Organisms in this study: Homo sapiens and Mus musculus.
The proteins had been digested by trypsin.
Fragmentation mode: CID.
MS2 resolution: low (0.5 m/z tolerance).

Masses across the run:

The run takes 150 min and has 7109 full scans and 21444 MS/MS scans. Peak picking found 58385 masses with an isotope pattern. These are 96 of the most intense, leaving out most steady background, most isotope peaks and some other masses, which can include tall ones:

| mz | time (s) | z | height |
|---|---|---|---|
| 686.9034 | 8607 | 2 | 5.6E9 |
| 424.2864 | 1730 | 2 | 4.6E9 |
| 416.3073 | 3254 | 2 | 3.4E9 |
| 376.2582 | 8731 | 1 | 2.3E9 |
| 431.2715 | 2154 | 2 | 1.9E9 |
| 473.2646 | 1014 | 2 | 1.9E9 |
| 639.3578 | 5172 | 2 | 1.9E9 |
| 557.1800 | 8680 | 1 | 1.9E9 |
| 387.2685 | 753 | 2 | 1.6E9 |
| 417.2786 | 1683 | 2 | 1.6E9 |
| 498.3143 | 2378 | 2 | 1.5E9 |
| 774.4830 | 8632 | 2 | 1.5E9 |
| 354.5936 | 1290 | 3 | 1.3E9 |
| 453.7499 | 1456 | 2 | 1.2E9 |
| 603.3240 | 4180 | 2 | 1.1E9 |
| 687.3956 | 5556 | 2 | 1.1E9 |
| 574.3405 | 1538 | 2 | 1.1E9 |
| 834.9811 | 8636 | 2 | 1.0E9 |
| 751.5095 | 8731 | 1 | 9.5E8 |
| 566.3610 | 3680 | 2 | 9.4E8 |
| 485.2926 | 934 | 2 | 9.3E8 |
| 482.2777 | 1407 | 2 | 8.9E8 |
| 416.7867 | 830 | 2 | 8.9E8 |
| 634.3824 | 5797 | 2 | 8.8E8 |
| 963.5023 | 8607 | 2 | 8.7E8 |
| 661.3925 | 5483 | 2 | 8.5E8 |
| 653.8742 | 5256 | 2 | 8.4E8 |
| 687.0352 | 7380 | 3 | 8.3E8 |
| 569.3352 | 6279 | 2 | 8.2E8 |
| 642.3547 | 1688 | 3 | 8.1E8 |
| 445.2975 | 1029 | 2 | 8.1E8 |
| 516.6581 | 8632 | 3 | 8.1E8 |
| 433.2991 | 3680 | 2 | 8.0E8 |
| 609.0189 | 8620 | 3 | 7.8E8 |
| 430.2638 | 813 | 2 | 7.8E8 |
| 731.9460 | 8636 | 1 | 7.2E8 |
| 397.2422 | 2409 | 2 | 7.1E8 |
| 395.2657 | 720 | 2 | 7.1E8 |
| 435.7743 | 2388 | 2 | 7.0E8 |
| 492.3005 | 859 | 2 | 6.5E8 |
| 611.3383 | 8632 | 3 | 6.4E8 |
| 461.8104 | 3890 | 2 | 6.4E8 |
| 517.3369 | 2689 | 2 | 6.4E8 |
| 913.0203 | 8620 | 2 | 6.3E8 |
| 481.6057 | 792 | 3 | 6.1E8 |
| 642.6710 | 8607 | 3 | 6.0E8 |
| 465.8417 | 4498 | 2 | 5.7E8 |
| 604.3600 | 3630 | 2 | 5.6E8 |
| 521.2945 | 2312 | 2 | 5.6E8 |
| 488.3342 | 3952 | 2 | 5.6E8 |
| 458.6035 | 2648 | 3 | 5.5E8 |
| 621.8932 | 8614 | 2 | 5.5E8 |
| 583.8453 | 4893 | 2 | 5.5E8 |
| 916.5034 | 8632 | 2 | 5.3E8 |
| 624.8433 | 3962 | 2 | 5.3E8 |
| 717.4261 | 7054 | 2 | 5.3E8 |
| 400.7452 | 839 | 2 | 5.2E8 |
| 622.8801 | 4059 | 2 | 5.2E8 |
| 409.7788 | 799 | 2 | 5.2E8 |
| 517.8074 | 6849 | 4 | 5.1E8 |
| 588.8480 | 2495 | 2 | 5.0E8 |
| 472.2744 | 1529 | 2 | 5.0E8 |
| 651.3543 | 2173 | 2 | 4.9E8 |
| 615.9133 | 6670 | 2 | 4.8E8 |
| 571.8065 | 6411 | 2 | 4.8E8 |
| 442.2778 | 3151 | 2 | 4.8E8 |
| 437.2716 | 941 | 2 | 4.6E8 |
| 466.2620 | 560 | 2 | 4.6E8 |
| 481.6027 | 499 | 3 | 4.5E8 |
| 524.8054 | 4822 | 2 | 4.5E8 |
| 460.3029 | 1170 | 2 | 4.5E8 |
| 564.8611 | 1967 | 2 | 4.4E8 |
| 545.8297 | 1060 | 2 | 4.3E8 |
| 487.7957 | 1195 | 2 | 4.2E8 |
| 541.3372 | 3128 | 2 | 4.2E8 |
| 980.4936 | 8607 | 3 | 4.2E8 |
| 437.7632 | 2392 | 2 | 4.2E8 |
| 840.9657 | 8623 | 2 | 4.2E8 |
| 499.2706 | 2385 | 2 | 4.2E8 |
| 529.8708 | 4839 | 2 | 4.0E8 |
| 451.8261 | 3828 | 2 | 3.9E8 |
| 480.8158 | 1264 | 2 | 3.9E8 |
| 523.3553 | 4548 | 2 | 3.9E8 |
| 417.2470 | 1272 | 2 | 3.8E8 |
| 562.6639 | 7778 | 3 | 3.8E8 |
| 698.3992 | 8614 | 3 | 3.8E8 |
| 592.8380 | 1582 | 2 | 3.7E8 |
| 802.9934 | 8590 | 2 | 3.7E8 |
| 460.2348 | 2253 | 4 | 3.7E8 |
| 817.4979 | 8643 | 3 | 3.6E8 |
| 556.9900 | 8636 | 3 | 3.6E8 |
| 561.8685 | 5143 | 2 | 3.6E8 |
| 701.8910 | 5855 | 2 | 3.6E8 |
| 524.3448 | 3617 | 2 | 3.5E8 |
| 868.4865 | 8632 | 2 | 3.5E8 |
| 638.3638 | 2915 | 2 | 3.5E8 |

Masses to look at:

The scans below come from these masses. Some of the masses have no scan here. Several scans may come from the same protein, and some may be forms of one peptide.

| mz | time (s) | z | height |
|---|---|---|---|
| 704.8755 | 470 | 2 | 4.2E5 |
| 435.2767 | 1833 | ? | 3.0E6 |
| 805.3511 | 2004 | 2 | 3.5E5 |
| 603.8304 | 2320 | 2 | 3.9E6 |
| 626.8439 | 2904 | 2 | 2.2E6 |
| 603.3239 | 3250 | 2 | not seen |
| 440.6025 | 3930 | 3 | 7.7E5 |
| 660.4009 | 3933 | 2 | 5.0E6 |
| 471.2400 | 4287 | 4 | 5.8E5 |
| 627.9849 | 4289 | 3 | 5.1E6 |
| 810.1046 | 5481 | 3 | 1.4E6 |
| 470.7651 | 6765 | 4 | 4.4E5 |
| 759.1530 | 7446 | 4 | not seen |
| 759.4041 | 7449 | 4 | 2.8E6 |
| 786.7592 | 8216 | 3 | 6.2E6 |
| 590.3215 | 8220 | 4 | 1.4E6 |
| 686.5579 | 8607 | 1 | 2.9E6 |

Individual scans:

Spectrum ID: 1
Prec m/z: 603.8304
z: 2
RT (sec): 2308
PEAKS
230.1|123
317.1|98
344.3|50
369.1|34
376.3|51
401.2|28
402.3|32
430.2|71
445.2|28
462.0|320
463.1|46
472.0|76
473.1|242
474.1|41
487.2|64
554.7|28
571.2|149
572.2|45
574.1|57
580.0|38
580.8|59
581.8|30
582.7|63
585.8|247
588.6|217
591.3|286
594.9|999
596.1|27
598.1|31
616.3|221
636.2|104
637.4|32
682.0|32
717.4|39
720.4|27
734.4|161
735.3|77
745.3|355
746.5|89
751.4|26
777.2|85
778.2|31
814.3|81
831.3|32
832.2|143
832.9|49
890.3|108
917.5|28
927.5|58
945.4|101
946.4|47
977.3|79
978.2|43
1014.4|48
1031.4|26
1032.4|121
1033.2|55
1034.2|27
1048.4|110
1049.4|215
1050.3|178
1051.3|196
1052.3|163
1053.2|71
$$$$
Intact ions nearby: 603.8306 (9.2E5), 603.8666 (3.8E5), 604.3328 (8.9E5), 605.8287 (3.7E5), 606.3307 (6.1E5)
Rank 1: (tmt)-SLGEESLSR (very strong, 99%)
Source protein: 1-phosphatidylinositol 4,5-bisphosphate phosphodiesterase beta-3 (Plcb3, P51432)
Fragment ions: 594.9: prec-H2O(2+), 745.3: b_5, 462.0: y_4, 591.3: y_5, 616.3: b_4, 832.2: b_6, 1032.4: b_8, 890.3: y_8, 945.4: b_7, 317.1: b_1, 746.5: b_5 iso1, 777.2: y_7, 814.3: b_6-H2O, 430.2: b_2, 487.2: b_3, 574.1: y_5-NH3, 1033.2: b_8 iso1, 1014.4: b_8-H2O, 946.4: b_7 iso1, 463.1: y_4 iso1, 778.2: y_7 iso1

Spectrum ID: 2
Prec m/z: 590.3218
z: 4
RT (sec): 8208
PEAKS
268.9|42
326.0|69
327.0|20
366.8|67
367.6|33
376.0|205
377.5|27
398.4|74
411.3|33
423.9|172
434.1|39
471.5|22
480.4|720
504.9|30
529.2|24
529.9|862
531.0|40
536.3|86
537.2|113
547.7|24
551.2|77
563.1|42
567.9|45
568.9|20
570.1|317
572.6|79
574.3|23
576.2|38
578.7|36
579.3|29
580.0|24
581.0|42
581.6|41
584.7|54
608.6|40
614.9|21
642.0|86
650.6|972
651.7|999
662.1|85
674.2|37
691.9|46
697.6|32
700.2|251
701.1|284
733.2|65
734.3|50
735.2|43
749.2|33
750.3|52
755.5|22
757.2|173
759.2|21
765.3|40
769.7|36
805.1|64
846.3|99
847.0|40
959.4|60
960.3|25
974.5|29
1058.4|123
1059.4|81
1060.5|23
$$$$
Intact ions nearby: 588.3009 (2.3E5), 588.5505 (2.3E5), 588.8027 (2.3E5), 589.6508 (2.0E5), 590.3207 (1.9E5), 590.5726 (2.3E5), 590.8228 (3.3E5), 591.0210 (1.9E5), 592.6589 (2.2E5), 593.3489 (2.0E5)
Rank 1: (tmt)-SSEEALIVPPDAVAVDC(cam)K(tmt) (very strong, 99%)
Source protein: Integral membrane protein 2B (Itm2b, O89051)
Fragment ions: 650.6: y_10(2+), 529.9: b_8(2+), 480.4: b_7(2+), 700.2: y_11(2+), 376.0: y_1 or a_2, 757.2: y_12(2+), 423.9: b_6(2+), 1058.4: b_8, 846.3: b_6, 642.0: y_10-H2O(2+) or y_10-NH3(2+), 536.3: y_2, 662.1: b_4, 1059.4: b_8 iso1, 959.4: b_7, 750.3: y_4, 960.3: b_7 iso1

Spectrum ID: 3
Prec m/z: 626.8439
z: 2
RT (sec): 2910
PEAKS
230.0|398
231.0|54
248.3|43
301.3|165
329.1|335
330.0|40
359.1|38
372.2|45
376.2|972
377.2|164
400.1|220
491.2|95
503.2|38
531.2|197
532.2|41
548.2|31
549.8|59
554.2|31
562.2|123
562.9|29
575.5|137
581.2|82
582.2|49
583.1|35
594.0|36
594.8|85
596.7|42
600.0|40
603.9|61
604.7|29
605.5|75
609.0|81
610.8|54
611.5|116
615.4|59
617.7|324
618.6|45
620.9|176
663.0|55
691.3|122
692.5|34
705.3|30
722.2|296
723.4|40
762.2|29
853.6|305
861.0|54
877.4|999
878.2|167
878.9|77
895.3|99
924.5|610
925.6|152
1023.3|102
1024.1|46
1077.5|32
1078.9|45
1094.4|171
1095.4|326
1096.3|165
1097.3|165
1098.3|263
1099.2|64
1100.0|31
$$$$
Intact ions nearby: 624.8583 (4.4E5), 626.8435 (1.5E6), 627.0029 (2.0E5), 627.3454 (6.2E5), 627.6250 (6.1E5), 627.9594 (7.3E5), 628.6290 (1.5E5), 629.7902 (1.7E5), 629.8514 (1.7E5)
Rank 1: (tmt)-VAMC(cam)ADK(tmt) (very strong, 99%)
Source protein: Son of sevenless homolog 1 (Sos1, Q62245)
Fragment ions: 877.4: b_6, 376.2: y_1, 924.5: y_6, 329.1: b_1, 617.7: prec-H2O(2+), 722.2: y_4, 400.1: b_2, 531.2: b_3, 878.2: b_6 iso1, 301.3: a_1, 377.2: y_1 iso1, 925.6: y_6 iso1, 562.2: y_3, 691.3: b_4, 491.2: y_2, 372.2: a_2, 532.2: b_3 iso1, 359.1: y_1-NH3, 503.2: a_3, 705.3: y_4-NH3, 762.2: b_5

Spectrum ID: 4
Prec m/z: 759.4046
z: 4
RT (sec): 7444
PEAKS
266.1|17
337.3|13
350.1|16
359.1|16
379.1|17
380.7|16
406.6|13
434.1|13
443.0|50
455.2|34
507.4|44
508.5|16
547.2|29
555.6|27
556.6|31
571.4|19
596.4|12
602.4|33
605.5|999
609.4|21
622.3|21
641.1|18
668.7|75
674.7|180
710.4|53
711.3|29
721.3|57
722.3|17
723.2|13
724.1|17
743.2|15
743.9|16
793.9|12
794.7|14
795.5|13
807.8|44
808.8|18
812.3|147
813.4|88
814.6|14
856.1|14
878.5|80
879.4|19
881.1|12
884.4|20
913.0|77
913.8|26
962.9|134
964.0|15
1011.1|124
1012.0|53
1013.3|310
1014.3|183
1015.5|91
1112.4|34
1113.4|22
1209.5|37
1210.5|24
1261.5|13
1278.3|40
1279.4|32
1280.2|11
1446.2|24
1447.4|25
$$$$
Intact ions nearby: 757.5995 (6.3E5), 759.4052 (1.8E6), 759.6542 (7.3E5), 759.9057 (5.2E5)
Rank 1: (tmt)-EPPPAYEPPAPAPAPLPPPSAPSVQSSR with an M+1 precursor (strong, 90%)
Source protein: Secretory carrier-associated membrane protein 3 (Scamp3, O35609)
Fragment ions: 605.5: y_12(2+), 1013.3: b_7, 1014.3: b_7 iso1, 962.9: y_20(2+), 1011.1: y_21(2+), 878.5: y_18(2+), 913.0: b_16(2+), 721.3: b_5, 710.4: y_14(2+), 807.8: b_14(2+), 1209.5: y_12, 1112.4: y_11, 556.6: y_11(2+), 555.6: b_8(2+), 913.8: y_19(2+), 1210.5: y_12 iso1, 1113.4: y_11 iso1, 622.3: a_4, 722.3: b_5 iso1

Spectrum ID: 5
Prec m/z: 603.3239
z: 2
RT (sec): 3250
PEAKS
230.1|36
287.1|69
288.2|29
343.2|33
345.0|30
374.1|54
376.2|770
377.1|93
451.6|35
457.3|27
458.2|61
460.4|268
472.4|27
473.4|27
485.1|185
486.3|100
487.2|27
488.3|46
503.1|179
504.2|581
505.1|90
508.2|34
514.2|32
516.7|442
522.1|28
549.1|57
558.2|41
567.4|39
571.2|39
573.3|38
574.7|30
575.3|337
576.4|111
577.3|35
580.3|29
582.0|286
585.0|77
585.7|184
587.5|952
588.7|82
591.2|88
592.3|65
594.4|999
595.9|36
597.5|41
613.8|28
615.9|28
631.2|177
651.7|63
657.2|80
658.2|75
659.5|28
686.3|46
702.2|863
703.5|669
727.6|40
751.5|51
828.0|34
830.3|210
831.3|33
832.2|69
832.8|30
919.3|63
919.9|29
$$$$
Rank 1: (ac)-MLSEQAQK(tmt) (very strong, 99%)
Source protein: Rab11 family-interacting protein 2 (Rab11fip2, G3XA57)
Fragment ions: 594.4: prec-H2O(2+), 702.2: b_6, 376.2: y_1, 703.5: y_4, 504.2: y_2, 516.7: y_7(2+), 575.3: y_3, 460.4: y_6(2+), 830.3: b_7, 485.1: b_4-H2O, 503.1: b_4, 631.2: b_5, 576.4: y_3 iso1, 377.1: y_1 iso1, 505.1: y_2 iso1, 287.1: b_2, 374.1: b_3, 686.3: y_4-NH3, 558.2: y_3-NH3, 831.3: b_7 iso1

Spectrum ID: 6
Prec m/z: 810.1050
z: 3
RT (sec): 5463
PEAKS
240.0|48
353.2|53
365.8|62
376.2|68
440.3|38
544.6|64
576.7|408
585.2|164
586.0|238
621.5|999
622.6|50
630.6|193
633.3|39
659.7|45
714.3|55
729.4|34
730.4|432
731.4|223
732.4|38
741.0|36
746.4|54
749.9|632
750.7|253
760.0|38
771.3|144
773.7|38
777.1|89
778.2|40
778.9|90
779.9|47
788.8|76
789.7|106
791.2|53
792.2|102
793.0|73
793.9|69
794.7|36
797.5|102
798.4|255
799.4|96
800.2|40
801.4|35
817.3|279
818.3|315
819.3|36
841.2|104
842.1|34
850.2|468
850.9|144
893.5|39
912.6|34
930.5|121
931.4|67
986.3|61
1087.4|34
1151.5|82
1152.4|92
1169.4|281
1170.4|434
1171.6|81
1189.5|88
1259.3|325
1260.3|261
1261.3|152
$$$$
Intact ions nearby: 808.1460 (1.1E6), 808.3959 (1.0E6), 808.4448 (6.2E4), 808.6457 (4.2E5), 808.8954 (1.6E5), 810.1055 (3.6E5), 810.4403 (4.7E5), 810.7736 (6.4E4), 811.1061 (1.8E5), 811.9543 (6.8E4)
Rank 1: (tmt)-TDEPVSGATTAPAALSPQEK(tmt) (strong, 90%)
Source protein: Tensin-1 (Tns1, E9Q0S6)
Fragment ions: 749.9: b_14(2+), 850.2: b_16(2+), 1170.4: b_10-H2O, 730.4: y_4, 1259.3: b_11, 1169.4: y_9, 817.3: y_5, 1260.3: b_11 iso1, 731.4: y_4 iso1, 630.6: b_11(2+), 585.2: y_9(2+), 771.3: b_5, 930.5: y_6, 797.5: b_15-H2O(2+), 1152.4: y_9-NH3, 1151.5: y_9-H2O, 1171.6: b_10-H2O iso1, 376.2: y_1, 931.4: y_6 iso1, 365.8: y_4(2+), 986.3: b_8, 714.3: b_13(2+), 633.3: y_3, 1087.4: b_9, 912.6: y_6-H2O

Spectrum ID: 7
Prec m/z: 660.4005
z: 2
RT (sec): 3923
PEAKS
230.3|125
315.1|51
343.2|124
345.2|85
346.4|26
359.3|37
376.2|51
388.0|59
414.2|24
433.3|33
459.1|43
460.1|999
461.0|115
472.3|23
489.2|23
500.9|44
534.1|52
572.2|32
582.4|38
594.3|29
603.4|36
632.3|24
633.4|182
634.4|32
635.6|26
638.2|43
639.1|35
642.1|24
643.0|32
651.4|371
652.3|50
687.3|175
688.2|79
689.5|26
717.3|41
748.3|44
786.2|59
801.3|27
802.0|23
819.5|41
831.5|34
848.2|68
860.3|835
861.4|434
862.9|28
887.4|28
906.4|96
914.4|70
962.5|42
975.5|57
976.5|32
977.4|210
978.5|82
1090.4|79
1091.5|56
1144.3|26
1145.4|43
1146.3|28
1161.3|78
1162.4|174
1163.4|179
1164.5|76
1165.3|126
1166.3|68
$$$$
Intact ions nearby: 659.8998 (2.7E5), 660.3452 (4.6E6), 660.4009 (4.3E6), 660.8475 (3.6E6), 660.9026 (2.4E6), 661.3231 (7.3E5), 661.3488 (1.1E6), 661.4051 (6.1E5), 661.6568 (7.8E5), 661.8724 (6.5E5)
Rank 1: (tmt)-LASADVTGK(tmt) (very strong, 99%)
Source protein: WD repeat-containing protein 11 (Wdr11, Q8K1X1)
Fragment ions: 651.4: prec-H2O(2+), 977.4: y_8, 633.4: y_4, 687.3: b_5, 343.2: b_1, 906.4: y_7, 978.5: y_8 iso1, 688.2: b_5 iso1, 534.1: y_3, 315.1: a_1, 376.2: y_1, 748.3: y_5, 819.5: y_6, 433.3: y_2, 634.4: y_4 iso1, 572.2: b_4, 887.4: b_7, 414.2: b_2, 489.2: y_8(2+)

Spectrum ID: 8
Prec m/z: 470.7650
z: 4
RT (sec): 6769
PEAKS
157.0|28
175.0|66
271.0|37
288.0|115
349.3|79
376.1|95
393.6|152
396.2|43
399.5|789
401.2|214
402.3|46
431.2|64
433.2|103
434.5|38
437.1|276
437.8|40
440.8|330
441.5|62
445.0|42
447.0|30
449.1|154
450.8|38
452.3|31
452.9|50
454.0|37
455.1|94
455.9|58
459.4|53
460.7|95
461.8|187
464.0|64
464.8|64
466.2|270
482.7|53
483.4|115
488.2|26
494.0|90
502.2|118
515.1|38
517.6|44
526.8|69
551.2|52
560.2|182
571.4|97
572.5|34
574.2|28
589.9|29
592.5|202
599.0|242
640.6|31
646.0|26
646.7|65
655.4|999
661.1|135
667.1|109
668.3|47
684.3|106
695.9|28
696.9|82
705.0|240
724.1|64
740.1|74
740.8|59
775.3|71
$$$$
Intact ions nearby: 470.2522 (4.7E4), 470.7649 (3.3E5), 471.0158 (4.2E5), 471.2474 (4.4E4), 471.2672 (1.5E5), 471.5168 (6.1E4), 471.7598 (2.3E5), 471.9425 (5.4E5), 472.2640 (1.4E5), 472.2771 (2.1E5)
Rank 1: (tmt)-NTDHMRPDIVALLR (very strong, 99%)
Source protein: Unconventional myosin-IXa (MYO9A, B2RTY4, Homo sapiens)
Fragment ions: 655.4: b_9(2+), 399.5: b_8(3+), 440.8: y_11(3+), 466.2: prec-H2O(4+), 599.0: b_8(2+), 705.0: b_10(2+), 401.2: y_3, 592.5: y_10(2+), 560.2: b_3, 449.1: y_8(2+), 661.1: y_11(2+), 288.0: y_2, 684.3: y_6, 571.4: y_5, 455.1: y_4-NH3, 494.0: b_11(3+), 526.8: y_9(2+), 175.0: y_1, 402.3: y_3 iso1, 445.0: b_2, 572.5: y_5 iso1, 157.0: y_1-H2O

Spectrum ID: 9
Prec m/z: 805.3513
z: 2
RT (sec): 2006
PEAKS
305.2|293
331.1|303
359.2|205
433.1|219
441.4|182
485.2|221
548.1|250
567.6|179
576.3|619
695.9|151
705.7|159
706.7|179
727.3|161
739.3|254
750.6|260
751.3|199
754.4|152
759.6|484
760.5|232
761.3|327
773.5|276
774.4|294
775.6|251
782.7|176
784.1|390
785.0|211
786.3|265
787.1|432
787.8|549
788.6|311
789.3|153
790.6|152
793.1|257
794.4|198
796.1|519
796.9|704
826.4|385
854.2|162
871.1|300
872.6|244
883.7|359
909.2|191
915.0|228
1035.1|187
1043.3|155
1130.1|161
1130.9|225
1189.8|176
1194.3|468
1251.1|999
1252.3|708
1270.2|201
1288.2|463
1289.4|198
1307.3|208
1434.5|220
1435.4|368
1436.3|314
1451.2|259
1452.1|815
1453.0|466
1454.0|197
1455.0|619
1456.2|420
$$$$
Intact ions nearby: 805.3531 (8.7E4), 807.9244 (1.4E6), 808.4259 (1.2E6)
Rank 1: (tmt)-EGC(cam)YSGC(cam)SSAFR (very strong, 99%)
Source protein: Afadin- and alpha-actinin-binding protein (Ssx2ip, Q8VC66)
Fragment ions: 1251.1: y_11, 1252.3: y_11 iso1, 576.3: b_3, 796.1: prec-H2O(2+), 1194.3: y_10, 1288.2: b_10, 784.1: y_7, 826.4: b_5, 1435.4: b_11, 1436.3: b_11 iso1, 331.1: a_1, 871.1: y_8, 739.3: b_4, 548.1: a_3, 785.0: y_7 iso1, 359.2: b_1, 1270.2: b_10-H2O, 1289.4: b_10 iso1, 854.2: y_8-NH3, 727.3: y_6, 1130.1: b_8, 1043.3: b_7

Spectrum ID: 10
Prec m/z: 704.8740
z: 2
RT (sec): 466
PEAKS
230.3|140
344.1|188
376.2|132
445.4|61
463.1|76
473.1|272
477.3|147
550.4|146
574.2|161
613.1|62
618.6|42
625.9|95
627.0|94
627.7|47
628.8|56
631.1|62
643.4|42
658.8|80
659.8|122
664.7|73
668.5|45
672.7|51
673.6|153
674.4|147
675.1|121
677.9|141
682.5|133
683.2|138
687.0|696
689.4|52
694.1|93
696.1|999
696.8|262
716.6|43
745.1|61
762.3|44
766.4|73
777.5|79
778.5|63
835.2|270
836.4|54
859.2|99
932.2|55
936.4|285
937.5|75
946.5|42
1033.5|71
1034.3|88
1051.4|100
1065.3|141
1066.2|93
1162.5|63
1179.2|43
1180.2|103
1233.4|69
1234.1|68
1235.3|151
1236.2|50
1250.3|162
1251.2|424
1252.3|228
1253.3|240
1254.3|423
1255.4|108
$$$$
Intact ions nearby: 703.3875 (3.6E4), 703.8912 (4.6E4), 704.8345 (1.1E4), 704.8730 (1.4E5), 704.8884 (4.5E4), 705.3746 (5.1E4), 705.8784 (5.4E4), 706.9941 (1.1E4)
Rank 1: (tmt)-NETGNNSSK(tmt) (very strong, 99%)
Source protein: CCR4-NOT transcription complex subunit 10 (Cnot10, Q8BH15)
Fragment ions: 696.1: prec-H2O(2+), 936.4: y_7, 473.1: b_2, 835.2: y_6, 344.1: b_1, 574.2: b_3, 550.4: y_3, 1065.3: y_8, 376.2: y_1, 859.2: b_6, 1066.2: y_8 iso1, 463.1: y_2, 937.5: y_7 iso1, 1033.5: b_8, 631.1: b_4, 613.1: b_4-H2O, 745.1: b_5, 836.4: y_6 iso1, 946.5: b_7

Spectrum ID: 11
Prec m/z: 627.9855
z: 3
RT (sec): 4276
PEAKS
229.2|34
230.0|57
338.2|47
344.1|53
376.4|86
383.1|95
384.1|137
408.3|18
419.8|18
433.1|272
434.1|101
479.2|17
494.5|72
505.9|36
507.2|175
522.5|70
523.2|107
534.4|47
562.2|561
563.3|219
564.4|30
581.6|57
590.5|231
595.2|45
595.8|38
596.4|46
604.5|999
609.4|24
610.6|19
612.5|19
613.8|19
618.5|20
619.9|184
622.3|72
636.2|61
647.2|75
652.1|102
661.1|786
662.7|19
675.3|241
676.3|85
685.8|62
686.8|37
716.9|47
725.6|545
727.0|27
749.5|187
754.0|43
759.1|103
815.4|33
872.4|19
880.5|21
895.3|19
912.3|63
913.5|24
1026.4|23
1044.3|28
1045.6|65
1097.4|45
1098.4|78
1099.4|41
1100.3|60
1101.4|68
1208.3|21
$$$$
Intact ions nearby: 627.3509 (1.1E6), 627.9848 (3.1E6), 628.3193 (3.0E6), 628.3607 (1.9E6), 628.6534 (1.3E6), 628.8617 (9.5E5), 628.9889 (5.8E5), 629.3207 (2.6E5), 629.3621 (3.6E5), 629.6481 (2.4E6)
Rank 1: (tmt)-HFDADGN(deam)GYIEGK(tmt) (very strong, 98%)
Source protein: Calretinin (Calb2, Q08331)
Fragment ions: 604.5: b_9(2+), 661.1: b_10(2+), 562.2: y_3, 725.6: b_11(2+), 433.1: y_2, 675.3: y_4, 563.3: y_3 iso1, 749.5: y_12-H2O(2+), 523.2: b_8(2+), 652.1: b_10-H2O(2+) or b_10-NH3(2+), 434.1: y_2 iso1, 376.4: y_1, 676.3: y_4 iso1, 338.2: y_4(2+), 534.4: y_8(2+), 754.0: b_12(2+), 505.9: y_7(2+), 815.4: b_5, 1044.3: b_8, 1026.4: b_8-H2O, 872.4: b_6

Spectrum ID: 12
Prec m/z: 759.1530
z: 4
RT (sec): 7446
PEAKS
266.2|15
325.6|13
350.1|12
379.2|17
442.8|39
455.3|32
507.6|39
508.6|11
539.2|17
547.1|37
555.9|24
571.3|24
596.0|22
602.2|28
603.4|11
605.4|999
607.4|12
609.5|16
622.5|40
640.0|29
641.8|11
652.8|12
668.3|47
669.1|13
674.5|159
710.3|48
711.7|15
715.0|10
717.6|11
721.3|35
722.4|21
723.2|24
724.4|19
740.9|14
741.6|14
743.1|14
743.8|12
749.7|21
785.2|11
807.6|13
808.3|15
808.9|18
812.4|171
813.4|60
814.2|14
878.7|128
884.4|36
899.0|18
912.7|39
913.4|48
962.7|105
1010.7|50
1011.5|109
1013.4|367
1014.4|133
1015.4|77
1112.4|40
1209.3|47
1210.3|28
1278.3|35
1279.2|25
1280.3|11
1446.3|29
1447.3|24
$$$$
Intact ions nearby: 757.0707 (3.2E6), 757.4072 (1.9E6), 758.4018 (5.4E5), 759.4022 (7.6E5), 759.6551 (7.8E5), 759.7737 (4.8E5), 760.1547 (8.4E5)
Rank 1: (tmt)-EPPPAYEPPAPAPAPLPPPSAPSVQSSR (strong, 90%)
Source protein: Secretory carrier-associated membrane protein 3 (Scamp3, O35609)
Fragment ions: 605.4: y_12(2+), 1013.4: b_7, 1014.4: b_7 iso1, 878.7: y_18(2+), 962.7: y_20(2+), 710.3: y_14(2+), 1112.4: y_11, 884.4: b_6, 721.3: b_5, 722.4: b_5 iso1

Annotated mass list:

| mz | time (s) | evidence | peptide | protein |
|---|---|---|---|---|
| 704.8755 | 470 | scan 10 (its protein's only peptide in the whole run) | (tmt)-NETGNNSSK(tmt) | Cnot10 (rests on one peptide) |
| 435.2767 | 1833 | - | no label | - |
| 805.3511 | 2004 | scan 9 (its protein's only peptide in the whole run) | (tmt)-EGC(cam)YSGC(cam)SSAFR | Ssx2ip (rests on one peptide) |
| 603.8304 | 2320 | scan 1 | (tmt)-SLGEESLSR | Plcb3 |
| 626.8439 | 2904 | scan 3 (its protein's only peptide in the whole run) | (tmt)-VAMC(cam)ADK(tmt) | Sos1 (rests on one peptide) |
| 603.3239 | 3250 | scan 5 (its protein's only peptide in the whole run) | (ac)-MLSEQAQK(tmt) | Rab11fip2 (rests on one peptide) |
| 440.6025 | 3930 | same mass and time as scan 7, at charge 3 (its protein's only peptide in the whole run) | (tmt)-LASADVTGK(tmt) | Wdr11 (rests on one peptide) |
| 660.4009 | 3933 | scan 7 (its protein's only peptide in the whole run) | (tmt)-LASADVTGK(tmt) | Wdr11 (rests on one peptide) |
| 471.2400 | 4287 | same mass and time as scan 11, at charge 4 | (tmt)-HFDADGN(deam)GYIEGK(tmt) | Calb2 |
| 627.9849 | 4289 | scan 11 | (tmt)-HFDADGN(deam)GYIEGK(tmt) | Calb2 |
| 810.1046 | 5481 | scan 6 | (tmt)-TDEPVSGATTAPAALSPQEK(tmt) | Tns1 |
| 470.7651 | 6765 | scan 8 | (tmt)-NTDHMRPDIVALLR | MYO9A |
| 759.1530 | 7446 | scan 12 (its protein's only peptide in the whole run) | (tmt)-EPPPAYEPPAPAPAPLPPPSAPSVQSSR | Scamp3 (rests on one peptide) |
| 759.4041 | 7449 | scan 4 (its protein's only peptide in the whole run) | (tmt)-EPPPAYEPPAPAPAPLPPPSAPSVQSSR with an M+1 precursor | Scamp3 (rests on one peptide) |
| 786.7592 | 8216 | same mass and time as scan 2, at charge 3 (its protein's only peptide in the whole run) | (tmt)-SSEEALIVPPDAVAVDC(cam)K(tmt) | Itm2b (rests on one peptide) |
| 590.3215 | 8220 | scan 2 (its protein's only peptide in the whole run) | (tmt)-SSEEALIVPPDAVAVDC(cam)K(tmt) | Itm2b (rests on one peptide) |
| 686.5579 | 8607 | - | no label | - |